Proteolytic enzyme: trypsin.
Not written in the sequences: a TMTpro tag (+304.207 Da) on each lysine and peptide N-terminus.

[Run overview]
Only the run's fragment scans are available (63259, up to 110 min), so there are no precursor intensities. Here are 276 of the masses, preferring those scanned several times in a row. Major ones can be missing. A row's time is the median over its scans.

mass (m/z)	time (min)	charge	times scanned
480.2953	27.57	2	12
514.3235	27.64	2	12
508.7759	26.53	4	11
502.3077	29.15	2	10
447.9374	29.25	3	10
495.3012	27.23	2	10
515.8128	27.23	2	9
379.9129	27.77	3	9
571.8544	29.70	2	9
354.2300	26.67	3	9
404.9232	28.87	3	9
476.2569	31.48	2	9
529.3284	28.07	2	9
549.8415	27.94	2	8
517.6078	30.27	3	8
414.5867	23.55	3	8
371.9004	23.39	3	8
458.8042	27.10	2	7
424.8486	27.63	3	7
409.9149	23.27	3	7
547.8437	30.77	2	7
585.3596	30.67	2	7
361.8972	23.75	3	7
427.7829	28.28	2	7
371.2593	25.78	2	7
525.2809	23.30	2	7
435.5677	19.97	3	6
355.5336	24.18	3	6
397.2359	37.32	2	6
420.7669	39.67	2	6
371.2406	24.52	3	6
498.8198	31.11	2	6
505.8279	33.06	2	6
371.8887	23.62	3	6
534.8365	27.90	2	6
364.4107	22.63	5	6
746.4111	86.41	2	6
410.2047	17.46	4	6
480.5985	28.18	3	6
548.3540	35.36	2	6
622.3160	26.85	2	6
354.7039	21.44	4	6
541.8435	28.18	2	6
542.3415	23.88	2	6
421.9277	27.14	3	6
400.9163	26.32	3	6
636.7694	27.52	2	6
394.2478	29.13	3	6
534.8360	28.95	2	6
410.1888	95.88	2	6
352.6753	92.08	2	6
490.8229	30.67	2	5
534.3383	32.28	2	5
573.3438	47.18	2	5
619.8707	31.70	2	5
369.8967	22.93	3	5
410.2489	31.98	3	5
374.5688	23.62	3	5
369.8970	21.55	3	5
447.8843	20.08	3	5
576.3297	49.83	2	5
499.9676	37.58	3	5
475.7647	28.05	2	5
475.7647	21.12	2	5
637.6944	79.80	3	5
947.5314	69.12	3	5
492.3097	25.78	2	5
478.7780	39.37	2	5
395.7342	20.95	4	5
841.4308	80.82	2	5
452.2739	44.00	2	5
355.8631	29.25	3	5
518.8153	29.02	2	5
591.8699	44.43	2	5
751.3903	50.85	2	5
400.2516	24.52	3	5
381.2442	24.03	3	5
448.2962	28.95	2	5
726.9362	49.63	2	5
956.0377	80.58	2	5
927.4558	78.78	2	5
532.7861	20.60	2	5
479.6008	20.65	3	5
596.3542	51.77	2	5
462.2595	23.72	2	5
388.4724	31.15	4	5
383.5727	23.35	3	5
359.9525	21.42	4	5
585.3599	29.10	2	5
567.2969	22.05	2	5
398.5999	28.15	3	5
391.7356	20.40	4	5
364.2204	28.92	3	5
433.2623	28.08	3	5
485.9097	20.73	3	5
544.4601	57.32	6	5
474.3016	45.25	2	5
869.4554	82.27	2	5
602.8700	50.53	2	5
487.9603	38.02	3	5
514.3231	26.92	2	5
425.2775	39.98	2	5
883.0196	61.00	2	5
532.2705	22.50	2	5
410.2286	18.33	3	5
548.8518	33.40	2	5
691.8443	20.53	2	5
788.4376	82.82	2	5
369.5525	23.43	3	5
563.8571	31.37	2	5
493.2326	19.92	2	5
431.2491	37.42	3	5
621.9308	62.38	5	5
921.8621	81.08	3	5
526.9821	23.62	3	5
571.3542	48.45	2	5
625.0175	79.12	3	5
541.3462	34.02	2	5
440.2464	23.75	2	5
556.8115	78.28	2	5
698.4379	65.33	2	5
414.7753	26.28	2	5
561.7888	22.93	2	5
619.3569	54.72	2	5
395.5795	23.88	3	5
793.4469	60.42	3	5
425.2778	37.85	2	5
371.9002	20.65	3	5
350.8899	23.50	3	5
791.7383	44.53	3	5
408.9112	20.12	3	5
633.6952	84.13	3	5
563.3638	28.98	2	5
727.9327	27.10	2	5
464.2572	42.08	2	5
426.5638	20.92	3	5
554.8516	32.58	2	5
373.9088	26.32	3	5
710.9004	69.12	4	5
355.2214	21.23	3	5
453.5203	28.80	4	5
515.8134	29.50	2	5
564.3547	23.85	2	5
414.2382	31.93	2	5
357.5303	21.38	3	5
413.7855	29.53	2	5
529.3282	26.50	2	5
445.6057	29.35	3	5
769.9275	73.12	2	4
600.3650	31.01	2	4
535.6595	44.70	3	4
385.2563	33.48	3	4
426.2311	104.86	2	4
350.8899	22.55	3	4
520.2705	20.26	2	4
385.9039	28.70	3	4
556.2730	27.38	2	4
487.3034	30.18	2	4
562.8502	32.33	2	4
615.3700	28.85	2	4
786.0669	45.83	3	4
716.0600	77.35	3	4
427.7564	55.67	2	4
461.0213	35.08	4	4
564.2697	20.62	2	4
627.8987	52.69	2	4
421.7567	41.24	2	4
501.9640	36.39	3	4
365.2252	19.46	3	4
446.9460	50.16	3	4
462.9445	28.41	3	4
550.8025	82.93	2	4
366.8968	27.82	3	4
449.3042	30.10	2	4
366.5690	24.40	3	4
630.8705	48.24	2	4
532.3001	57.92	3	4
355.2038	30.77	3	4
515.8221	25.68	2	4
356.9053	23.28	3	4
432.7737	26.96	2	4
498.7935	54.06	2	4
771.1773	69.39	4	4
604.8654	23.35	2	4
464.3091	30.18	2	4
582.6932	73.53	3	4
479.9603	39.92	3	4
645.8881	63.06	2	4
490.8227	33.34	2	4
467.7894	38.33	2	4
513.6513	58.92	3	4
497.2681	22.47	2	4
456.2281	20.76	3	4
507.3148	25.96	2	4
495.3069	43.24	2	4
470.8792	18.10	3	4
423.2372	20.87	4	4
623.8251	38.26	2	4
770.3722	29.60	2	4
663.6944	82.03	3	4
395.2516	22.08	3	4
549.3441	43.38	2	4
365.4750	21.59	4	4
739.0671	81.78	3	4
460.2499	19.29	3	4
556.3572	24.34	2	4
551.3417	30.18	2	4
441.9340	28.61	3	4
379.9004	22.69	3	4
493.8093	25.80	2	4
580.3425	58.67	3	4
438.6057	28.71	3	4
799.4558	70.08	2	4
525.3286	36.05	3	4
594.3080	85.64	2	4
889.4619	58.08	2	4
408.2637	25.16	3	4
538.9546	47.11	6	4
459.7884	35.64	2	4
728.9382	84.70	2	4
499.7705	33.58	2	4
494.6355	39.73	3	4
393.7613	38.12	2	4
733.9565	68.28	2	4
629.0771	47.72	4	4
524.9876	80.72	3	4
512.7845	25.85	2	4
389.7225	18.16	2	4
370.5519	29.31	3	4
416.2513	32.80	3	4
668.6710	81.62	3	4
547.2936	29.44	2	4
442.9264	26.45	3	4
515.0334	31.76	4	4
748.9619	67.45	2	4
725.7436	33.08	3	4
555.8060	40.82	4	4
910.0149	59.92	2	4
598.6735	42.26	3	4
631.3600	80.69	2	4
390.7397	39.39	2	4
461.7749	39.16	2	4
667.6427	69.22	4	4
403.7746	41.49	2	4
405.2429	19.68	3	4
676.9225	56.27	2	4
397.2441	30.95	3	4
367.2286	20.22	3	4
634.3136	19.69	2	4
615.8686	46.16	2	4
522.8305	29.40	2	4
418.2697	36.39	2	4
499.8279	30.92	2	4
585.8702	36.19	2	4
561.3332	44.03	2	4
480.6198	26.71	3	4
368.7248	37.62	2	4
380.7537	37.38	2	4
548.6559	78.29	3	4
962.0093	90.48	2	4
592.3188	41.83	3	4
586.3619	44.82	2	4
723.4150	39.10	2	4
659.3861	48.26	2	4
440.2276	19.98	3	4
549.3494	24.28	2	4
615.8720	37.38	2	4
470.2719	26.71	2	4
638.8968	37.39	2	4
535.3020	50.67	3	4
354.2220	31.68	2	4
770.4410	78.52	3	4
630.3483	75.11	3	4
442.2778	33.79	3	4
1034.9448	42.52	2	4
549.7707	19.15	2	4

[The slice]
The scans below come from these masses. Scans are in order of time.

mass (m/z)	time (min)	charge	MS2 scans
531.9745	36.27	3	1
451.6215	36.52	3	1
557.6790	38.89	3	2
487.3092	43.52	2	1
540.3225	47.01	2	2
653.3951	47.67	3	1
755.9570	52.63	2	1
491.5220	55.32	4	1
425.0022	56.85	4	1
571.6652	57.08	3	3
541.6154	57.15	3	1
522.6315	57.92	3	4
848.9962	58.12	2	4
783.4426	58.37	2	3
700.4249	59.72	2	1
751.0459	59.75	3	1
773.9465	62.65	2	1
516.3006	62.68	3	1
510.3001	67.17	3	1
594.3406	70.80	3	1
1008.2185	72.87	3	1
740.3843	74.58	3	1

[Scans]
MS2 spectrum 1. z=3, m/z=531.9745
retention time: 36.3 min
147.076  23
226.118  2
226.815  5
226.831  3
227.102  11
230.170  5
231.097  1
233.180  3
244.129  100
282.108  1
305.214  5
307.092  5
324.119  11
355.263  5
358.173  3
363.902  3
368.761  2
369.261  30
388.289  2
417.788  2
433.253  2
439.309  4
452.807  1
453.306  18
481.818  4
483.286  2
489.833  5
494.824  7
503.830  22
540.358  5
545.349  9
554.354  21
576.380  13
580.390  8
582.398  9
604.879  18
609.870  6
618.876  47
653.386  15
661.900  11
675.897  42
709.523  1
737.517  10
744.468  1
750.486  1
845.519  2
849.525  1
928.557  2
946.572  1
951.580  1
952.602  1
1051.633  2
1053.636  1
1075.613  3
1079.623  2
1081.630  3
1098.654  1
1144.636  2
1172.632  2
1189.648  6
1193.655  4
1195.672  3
Interpreted peaks:
147.076	y1
226.118	y2-H2O
227.102	y2-NH3
231.097	int TE
244.129	y2
305.214	intact tag
358.173	y3
369.261	b1++
417.788	b2++
453.306	b3++
494.824	b4-H2O++
503.830	b4++
545.349	b5-H2O++
554.354	b5++
609.870	b6-H2O++
618.876	b6++
675.897	b7++
709.523	a1
737.517	b1
Suggested sequence: KPATTENPQ
How sure: near certain

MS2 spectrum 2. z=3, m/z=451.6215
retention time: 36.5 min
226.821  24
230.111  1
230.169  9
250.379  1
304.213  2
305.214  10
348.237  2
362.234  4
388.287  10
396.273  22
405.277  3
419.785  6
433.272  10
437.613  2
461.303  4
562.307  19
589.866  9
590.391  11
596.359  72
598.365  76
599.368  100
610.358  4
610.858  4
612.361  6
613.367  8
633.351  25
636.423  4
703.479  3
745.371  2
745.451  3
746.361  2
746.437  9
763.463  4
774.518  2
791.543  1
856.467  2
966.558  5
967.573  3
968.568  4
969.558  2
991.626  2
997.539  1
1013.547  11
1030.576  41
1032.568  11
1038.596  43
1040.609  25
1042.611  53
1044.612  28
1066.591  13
Interpreted peaks:
304.213	y2++
305.214	intact tag
362.234	b1
396.273	y4++
405.277	a2
433.272	b2
562.307	b3
589.866	b6++
590.391	y2-NH3
633.351	b4
703.479	y3-NH3
746.437	b5
774.518	y4-NH3
791.543	y4
991.626	y6
Suggested sequence: GAEAIKR
How sure: toss-up
Close rivals: GAEALKR [long shot]

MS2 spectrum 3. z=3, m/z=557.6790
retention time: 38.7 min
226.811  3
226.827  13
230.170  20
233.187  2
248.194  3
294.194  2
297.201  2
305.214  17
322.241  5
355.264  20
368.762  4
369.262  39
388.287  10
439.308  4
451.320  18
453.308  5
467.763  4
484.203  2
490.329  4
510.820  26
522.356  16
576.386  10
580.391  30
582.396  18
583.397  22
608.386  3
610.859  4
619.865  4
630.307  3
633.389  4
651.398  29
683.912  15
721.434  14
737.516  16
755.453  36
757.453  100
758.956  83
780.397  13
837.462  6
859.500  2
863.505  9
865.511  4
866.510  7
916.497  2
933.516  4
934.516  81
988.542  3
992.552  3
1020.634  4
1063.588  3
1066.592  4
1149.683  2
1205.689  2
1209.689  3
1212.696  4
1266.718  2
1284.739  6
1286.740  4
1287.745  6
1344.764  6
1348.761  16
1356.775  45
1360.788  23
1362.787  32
Interpreted peaks:
305.214	intact tag
369.262	b1++
451.320	y1
453.308	b3++
467.763	y6++
484.203	int PADEA
510.820	b4++
522.356	y2
610.859	b6++
633.389	y3-H2O
651.398	y3
737.516	b1
837.462	y5
916.497	y6-H2O
934.516	y6
1020.634	b4
1149.683	b5
Suggested sequence: KPADEAK
How sure: near certain

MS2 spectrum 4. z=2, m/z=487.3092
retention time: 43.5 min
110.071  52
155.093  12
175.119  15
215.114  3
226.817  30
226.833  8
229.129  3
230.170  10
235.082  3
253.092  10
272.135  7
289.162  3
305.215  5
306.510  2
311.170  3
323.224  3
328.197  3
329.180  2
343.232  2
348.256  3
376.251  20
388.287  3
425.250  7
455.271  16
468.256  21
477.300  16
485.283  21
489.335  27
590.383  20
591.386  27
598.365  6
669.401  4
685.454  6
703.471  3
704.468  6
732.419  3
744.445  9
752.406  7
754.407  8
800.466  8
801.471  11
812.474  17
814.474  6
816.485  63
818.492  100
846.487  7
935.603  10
Interpreted peaks:
175.119	y1
215.114	y2-NH3
272.135	y3-NH3
289.162	y3
305.215	intact tag
311.170	int PVGG
348.256	a1
376.251	b1
468.256	y5-NH3
485.283	y5
489.335	b2
598.365	y6
685.454	b4
Suggested sequence: AIPVGGR
How sure: very likely

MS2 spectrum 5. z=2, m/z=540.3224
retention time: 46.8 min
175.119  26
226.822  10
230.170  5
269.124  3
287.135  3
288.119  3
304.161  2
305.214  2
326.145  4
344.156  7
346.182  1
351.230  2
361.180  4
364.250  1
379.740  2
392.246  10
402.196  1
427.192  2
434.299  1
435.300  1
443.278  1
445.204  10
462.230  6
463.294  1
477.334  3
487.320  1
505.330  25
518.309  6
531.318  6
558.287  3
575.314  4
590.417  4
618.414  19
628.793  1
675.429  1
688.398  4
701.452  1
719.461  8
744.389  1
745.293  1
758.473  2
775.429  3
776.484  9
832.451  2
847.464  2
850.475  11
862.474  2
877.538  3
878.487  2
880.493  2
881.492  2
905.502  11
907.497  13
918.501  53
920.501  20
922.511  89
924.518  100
Interpreted peaks:
175.119	y1
287.135	y2-NH3
288.119	int TGE
304.161	y2
305.214	intact tag
344.156	y3-NH3
361.180	y3
364.250	a1
392.246	b1
445.204	y4-NH3
462.230	y4
477.334	a2
487.320	b2-H2O
505.330	b2
531.318	precursor-H2O++
558.287	y5-NH3
575.314	y5
590.417	a3
618.414	b3
688.398	y6
701.452	b4-H2O
719.461	b4
758.473	b5-H2O
776.484	b5
Suggested sequence: SLITGER
How sure: near certain

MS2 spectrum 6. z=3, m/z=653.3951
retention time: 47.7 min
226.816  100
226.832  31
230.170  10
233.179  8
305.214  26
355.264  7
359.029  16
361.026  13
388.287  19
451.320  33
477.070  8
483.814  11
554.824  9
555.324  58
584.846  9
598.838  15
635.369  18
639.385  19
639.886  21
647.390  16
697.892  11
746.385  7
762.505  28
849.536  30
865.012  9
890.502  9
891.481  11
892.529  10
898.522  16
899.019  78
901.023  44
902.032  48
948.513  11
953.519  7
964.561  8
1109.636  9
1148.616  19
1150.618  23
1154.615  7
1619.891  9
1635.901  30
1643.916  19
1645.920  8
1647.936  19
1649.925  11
Interpreted peaks:
305.214	intact tag
451.320	y1
555.324	b5++
598.838	b6++
647.390	precursor-H2O+++
697.892	b8++
762.505	y4
849.536	y5
964.561	y6
1109.636	b5
Suggested sequence: KEGADSPTLK
How sure: near certain

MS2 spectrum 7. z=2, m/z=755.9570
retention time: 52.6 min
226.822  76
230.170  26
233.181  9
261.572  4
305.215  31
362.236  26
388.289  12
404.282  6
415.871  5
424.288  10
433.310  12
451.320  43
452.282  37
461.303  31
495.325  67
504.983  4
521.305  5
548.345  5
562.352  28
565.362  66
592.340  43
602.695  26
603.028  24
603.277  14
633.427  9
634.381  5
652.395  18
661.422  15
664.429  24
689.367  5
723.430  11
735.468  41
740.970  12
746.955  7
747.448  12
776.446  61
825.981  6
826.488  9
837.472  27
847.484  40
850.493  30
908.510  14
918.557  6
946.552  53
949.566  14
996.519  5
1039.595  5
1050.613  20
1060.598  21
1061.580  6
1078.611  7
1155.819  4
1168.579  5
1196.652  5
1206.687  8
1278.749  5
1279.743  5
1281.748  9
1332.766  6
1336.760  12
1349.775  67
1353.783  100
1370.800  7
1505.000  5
Interpreted peaks:
305.215	intact tag
362.236	b1
433.310	a2
451.320	y1
461.303	b2
562.352	b3
565.362	y2
633.427	a4
661.422	b4
664.429	y3
735.468	y4
746.955	precursor-H2O++
747.448	precursor-NH3++
776.446	b5
847.484	b6
850.493	y5
918.557	a7
946.552	b7
949.566	y6
1050.613	y7
1060.598	b8
Suggested sequence: GVTVDAVNK
How sure: near certain

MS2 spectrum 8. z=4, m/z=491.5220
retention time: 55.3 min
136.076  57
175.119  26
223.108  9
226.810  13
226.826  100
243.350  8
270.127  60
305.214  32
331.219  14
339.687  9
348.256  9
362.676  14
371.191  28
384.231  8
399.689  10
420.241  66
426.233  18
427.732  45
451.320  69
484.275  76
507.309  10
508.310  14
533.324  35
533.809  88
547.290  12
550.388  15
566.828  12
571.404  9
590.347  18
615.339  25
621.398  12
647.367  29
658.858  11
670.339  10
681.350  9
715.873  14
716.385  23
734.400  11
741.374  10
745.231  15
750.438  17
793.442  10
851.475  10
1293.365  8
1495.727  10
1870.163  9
Interpreted peaks:
136.076	immonium Y
175.119	y1
305.214	intact tag
331.219	y2
362.676	y6-NH3++
371.191	y6++
420.241	b1
427.732	y7++
484.275	y8++
533.324	b2
533.809	y9++
547.290	y4
590.347	b3
615.339	y10++
647.367	b4
658.858	y11++
715.873	y13++
716.385	b5-H2O
734.400	b5
741.374	y6
Suggested sequence: DLGGSYVLIGHSERR
How sure: near certain

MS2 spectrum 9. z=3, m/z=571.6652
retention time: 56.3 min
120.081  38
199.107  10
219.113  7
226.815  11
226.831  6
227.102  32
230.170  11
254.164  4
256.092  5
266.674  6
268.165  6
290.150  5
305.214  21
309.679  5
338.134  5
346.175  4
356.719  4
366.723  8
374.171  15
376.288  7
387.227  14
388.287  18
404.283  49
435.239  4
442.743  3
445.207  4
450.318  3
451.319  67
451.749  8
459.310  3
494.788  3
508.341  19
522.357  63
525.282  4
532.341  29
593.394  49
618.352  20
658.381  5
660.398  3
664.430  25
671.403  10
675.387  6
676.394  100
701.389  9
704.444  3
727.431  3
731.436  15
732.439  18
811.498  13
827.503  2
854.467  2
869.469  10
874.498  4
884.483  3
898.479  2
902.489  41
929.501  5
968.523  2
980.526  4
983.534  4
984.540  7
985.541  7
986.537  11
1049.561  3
Interpreted peaks:
120.081	immonium F
219.113	int FA
290.150	int FAA
305.214	intact tag
376.288	a1
404.283	b1
451.319	y1
522.357	y2
532.341	b2
593.394	y3
660.398	b3
664.430	y4
811.498	y5
874.498	a5
884.483	b5-H2O
902.489	b5
1049.561	b6
Suggested sequence: VQQP[+15.9949]EFAAAK
How sure: long shot

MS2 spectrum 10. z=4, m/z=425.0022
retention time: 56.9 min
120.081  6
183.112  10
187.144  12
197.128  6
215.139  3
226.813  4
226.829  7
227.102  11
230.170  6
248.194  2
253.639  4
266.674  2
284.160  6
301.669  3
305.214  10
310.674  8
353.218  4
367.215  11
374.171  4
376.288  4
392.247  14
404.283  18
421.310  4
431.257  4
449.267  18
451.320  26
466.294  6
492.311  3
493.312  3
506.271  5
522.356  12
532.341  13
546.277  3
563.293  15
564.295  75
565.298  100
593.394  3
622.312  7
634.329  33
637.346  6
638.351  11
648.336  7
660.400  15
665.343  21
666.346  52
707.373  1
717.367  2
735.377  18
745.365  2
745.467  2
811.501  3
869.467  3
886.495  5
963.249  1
Interpreted peaks:
120.081	immonium F
305.214	intact tag
376.288	a1
404.283	b1
451.320	y1
522.356	y2
532.341	b2
593.394	y3
638.351	y9-H2O++
660.400	b3
811.501	y5
869.467	b5-NH3
886.495	b5
Suggested sequence: VQQPEFAAAK
How sure: near certain

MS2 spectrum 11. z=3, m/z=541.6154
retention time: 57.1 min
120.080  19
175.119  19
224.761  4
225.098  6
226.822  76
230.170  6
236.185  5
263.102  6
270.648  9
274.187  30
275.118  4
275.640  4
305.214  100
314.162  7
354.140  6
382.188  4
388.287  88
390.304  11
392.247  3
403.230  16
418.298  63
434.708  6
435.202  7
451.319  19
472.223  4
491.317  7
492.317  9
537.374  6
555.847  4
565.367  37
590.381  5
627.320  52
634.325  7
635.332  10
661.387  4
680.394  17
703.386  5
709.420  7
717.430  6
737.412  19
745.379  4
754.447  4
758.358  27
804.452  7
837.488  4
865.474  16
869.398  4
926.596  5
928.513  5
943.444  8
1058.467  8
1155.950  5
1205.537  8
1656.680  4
Interpreted peaks:
120.080	immonium F
175.119	y1
225.098	int SH
263.102	int FN[+0.9840]
270.648	y4++
274.187	y2
305.214	intact tag
314.162	y5++
354.140	int SHE
390.304	a1
403.230	y3
418.298	b1
434.708	y7-H2O++
435.202	y7-NH3++
472.223	y8++
537.374	a2
565.367	b2
627.320	y5
680.394	b3
709.420	a4
737.412	b4
758.358	y6
865.474	b5
869.398	y7-NH3
943.444	y8
1058.467	y9
1205.537	y10
Suggested sequence: LFN[+0.9840]GQMSHEVR
How sure: near certain

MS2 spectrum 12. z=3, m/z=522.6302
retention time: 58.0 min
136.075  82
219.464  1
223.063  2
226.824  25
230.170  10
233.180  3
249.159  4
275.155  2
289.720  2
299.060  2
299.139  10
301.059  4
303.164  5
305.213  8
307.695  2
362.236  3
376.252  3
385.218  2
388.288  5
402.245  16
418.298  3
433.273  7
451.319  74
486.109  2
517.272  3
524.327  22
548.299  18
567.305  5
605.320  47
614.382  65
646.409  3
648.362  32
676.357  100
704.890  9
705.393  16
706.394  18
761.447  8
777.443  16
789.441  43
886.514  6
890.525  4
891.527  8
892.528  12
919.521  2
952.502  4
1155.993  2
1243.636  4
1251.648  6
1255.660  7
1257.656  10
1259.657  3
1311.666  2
Interpreted peaks:
136.075	immonium Y
305.213	intact tag
307.695	y2++
362.236	b1
433.273	b2
451.319	y1
548.299	b3
567.305	y7++
605.320	b4
614.382	y2
648.362	a5
676.357	b5
761.447	a6
777.443	y3
789.441	b6
890.525	y4
952.502	b7
Suggested sequence: GADGALYYK
How sure: near certain

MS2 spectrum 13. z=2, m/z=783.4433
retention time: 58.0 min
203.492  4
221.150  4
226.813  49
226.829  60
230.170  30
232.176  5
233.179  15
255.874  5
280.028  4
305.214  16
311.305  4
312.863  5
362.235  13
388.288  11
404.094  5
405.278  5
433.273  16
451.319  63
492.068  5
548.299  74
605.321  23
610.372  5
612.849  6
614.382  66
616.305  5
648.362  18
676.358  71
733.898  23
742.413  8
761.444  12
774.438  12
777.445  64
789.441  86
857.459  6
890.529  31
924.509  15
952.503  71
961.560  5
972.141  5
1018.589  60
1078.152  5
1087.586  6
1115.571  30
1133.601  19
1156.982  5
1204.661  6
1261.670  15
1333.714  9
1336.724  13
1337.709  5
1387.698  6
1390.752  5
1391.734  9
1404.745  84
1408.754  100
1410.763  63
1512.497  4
Same neutral mass as scan 12, in a different charge state and at about the same time. Recurring here: scan 12's b4, b5, b6, b7, y1, y2, y3 and y4.
Interpreted peaks:
305.214	intact tag
362.235	b1
405.278	a2
433.273	b2
451.319	y1
548.299	b3
605.321	b4
614.382	y2
648.362	a5
676.358	b5
761.444	a6
774.438	precursor-H2O++
777.445	y3
789.441	b6
890.529	y4
924.509	a7
952.503	b7
961.560	y5
1018.589	y6
1115.571	b8
1204.661	y8
Suggested sequence: GADGALYYK
How sure: near certain

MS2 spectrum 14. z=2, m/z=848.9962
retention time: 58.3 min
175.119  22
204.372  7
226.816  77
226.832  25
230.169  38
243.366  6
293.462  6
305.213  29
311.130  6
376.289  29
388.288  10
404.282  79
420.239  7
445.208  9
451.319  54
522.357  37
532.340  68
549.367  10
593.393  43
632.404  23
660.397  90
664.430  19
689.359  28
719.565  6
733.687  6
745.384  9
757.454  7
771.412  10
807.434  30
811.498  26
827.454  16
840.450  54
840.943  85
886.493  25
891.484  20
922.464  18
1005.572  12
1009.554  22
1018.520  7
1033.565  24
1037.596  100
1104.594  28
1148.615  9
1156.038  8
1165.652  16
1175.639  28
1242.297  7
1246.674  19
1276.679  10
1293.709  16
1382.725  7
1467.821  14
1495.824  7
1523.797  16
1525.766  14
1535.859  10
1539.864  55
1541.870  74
Same neutral mass as scan 10, at another charge. Shared peaks include scan 10's b1, b2, b3, b5, y1, y2, y3 and y5.
Interpreted peaks:
305.213	intact tag
376.289	a1
404.282	b1
445.208	int PEFA
451.319	y1
522.357	y2
532.340	b2
593.393	y3
632.404	a3
660.397	b3
664.430	y4
757.454	b4
811.498	y5
886.493	b5
1005.572	a6
1033.565	b6
1037.596	y7
1104.594	b7
1148.615	y8-NH3
1165.652	y8
1175.639	b8
1246.674	b9
1276.679	y9-NH3
1293.709	y9
Suggested sequence: VQQPEFAAAK
How sure: near certain

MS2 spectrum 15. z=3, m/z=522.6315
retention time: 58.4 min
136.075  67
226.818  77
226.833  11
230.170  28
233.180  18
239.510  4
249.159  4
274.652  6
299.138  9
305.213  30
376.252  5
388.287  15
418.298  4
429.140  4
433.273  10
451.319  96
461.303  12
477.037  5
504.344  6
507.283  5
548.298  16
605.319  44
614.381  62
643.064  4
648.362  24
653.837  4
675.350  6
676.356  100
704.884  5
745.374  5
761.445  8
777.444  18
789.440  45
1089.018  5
The same neutral mass as scan 13, in a different charge state and at about the same time. Shared peaks include that scan's b2, b3, b4, b5, b6, y1, y2 and y3.
Interpreted peaks:
136.075	immonium Y
305.213	intact tag
433.273	b2
451.319	y1
548.298	b3
605.319	b4
614.381	y2
648.362	a5
676.356	b5
761.445	a6
777.444	y3
789.440	b6
Suggested sequence: GADGALYYK
How sure: near certain

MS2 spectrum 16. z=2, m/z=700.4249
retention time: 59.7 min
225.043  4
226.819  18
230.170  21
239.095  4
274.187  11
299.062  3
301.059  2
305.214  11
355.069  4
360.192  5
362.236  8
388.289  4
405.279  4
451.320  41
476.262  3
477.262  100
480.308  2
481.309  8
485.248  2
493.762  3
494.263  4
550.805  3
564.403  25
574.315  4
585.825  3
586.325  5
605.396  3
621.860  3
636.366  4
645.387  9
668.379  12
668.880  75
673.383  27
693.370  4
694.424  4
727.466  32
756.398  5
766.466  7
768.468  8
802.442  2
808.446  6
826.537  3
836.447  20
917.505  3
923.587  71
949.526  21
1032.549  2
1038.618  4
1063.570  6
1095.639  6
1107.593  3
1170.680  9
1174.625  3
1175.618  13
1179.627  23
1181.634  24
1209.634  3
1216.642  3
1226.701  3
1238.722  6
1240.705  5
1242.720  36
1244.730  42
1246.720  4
Interpreted peaks:
305.214	intact tag
360.192	int PVY
362.236	b1
451.320	y1
477.262	b2
564.403	y2
574.315	b3
645.387	a4
673.383	b4
727.466	y3
808.446	a5
826.537	y4
836.447	b5
923.587	y5
949.526	b6
1038.618	y6
Suggested sequence: GDPVYLK
How sure: near certain

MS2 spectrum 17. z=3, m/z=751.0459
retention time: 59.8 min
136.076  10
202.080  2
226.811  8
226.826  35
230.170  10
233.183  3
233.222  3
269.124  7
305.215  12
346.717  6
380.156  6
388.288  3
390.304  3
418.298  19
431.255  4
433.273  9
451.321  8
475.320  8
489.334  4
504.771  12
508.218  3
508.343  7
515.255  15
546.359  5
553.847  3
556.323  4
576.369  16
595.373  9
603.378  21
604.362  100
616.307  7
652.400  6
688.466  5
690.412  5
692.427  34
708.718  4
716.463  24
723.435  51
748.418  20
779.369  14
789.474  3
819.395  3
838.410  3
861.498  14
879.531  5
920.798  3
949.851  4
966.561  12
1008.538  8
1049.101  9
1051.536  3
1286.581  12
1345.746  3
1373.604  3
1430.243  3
Interpreted peaks:
305.215	intact tag
346.717	y4++
390.304	a1
418.298	b1
451.321	y1
489.334	b2
508.343	y2
546.359	b3
595.373	y3
692.427	y4
748.418	b5
861.498	b6
1008.538	b7
1373.604	y10-NH3
Suggested sequence: IAGSDIM[+15.9949]MSDAM[+15.9949]PSGK
How sure: likely
Close rivals: IAGSDIM[+15.9949]M[+15.9949]SDAMPSGK [long shot]

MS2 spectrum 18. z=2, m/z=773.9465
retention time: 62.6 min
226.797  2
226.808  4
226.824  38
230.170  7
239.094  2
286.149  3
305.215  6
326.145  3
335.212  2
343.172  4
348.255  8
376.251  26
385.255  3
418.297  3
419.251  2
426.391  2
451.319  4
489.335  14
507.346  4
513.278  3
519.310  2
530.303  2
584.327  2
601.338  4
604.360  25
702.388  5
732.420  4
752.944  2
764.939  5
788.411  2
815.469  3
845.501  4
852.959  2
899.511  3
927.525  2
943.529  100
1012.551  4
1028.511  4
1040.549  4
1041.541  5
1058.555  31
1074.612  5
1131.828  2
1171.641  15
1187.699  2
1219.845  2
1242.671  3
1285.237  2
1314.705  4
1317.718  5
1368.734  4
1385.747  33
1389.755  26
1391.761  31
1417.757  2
Interpreted peaks:
286.149	y2-NH3
305.215	intact tag
343.172	y3-NH3
348.255	a1
376.251	b1
489.335	b2
513.278	y5-NH3
530.303	y5
601.338	y6
604.360	b3
702.388	y7
732.420	b5
764.939	precursor-H2O++
815.469	y8
845.501	b6
943.529	y10
1040.549	y11-H2O
1058.555	y11
1074.612	b9
1171.641	y12
1187.699	b10
Suggested sequence: AIN[+0.9840]GALTAGLGQR
How sure: near certain

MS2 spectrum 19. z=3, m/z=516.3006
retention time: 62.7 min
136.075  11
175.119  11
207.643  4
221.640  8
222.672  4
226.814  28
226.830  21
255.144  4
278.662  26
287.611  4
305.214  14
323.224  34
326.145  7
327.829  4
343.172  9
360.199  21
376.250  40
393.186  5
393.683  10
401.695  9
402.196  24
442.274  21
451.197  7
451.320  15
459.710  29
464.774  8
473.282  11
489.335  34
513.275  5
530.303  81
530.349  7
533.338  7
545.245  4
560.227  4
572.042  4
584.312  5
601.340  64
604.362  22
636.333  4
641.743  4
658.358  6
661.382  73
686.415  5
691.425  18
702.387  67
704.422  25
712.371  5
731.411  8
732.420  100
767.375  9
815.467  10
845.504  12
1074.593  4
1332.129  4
The same neutral mass as scan 18, in a different charge state and at about the same time. Shared peaks include that scan's b2, b3, b5, b6, y5, y6, y7 and y8.
Interpreted peaks:
175.119	y1
305.214	intact tag
343.172	y3-NH3
360.199	y3
376.250	b1
473.282	y4
489.335	b2
513.275	y5-NH3
530.303	y5
584.312	y6-NH3
601.340	y6
604.362	b3
661.382	b4
702.387	y7
704.422	a5
732.420	b5
815.467	y8
845.504	b6
Suggested sequence: AIN[+0.9840]GALTAGLGQR
How sure: near certain

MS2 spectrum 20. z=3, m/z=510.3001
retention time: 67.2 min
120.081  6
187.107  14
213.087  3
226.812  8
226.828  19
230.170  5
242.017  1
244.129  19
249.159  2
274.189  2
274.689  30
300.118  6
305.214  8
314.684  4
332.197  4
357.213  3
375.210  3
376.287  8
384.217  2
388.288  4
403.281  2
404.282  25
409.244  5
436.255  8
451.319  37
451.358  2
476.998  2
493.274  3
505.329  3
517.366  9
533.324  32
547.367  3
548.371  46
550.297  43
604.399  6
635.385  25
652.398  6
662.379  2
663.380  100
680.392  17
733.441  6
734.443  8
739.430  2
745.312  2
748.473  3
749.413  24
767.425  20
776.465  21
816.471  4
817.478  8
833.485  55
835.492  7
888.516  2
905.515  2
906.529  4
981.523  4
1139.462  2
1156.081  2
Interpreted peaks:
120.081	immonium F
274.689	y2++
305.214	intact tag
376.287	a1
404.282	b1
451.319	y1
505.329	a2
533.324	b2
548.371	y2
652.398	a3
662.379	b3-H2O
680.392	b3
739.430	a4
749.413	b4-H2O
767.425	b4
981.523	b6
Suggested sequence: VEFSVDPK
How sure: near certain

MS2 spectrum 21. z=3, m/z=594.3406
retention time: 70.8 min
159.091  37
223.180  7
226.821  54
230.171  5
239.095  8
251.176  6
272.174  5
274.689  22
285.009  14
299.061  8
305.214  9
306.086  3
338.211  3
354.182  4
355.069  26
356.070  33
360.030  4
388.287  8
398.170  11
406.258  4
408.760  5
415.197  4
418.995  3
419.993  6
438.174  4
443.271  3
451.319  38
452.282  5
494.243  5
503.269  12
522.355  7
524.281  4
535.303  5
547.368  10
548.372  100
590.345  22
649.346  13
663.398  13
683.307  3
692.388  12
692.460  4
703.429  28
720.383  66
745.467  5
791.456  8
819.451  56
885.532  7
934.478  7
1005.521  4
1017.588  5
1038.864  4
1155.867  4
Interpreted peaks:
159.091	immonium W
274.689	y2++
305.214	intact tag
406.258	b1
415.197	int WLD
451.319	y1
535.303	b2
548.372	y2
649.346	b4
663.398	y3
692.388	a5
720.383	b5
791.456	a6
819.451	b6
1005.521	b7
Suggested sequence: TEGGAVWLDPK
How sure: near certain

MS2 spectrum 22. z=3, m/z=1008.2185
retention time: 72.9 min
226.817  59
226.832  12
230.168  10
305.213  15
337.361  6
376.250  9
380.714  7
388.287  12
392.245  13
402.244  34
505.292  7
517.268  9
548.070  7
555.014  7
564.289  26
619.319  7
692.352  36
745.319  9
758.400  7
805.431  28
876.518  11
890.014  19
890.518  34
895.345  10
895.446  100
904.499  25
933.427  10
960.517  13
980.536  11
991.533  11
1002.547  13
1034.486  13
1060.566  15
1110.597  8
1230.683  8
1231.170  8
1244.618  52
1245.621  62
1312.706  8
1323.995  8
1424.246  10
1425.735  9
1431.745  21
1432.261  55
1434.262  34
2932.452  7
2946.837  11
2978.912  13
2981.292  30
Interpreted peaks:
305.213	intact tag
392.245	b1
402.244	y3
517.268	y4
564.289	b3
692.352	b4
805.431	b5
890.014	b11++
890.518	b11++ isotope
904.499	b6
933.427	y7
991.533	b7
1002.547	precursor-NH3+++
1034.486	y8
1244.618	y10
1245.621	y10 isotope
Suggested sequence: SGDQIVSINQKPITTWEDVQR
How sure: near certain

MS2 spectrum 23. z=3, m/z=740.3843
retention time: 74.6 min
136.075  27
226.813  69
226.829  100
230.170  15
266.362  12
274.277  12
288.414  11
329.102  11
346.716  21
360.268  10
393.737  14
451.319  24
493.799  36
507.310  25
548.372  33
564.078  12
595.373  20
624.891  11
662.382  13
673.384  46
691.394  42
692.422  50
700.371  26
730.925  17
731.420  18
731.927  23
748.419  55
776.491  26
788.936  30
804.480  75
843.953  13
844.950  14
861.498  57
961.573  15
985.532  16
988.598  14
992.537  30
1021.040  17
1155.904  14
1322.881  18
Interpreted peaks:
346.716	y4++
451.319	y1
595.373	y3
692.422	y4
748.419	b5
861.498	b6
992.537	b7
Suggested sequence: IAGSDIMMSDAMPSGK
How sure: very likely

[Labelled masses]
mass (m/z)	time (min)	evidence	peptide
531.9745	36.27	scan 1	KPATTENPQ
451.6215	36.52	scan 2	GAEAIKR (I or L uncertain)
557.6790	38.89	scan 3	KPADEAK
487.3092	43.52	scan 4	AIPVGGR
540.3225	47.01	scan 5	SLITGER
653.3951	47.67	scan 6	KEGADSPTLK
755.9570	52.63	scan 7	GVTVDAVNK
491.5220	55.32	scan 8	DLGGSYVLIGHSERR
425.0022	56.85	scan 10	VQQPEFAAAK
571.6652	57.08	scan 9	VQQP[+15.9949]EFAAAK (only a guess)
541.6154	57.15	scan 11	LFN[+0.9840]GQMSHEVR
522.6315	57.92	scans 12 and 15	GADGALYYK
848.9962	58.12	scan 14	VQQPEFAAAK
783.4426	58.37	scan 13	GADGALYYK
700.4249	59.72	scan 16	GDPVYLK
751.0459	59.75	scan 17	IAGSDIM[+15.9949]MSDAM[+15.9949]PSGK (site uncertain)
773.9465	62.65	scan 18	AIN[+0.9840]GALTAGLGQR
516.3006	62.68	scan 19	AIN[+0.9840]GALTAGLGQR
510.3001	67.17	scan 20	VEFSVDPK
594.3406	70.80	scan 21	TEGGAVWLDPK
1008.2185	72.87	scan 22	SGDQIVSINQKPITTWEDVQR
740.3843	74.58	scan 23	IAGSDIMMSDAMPSGK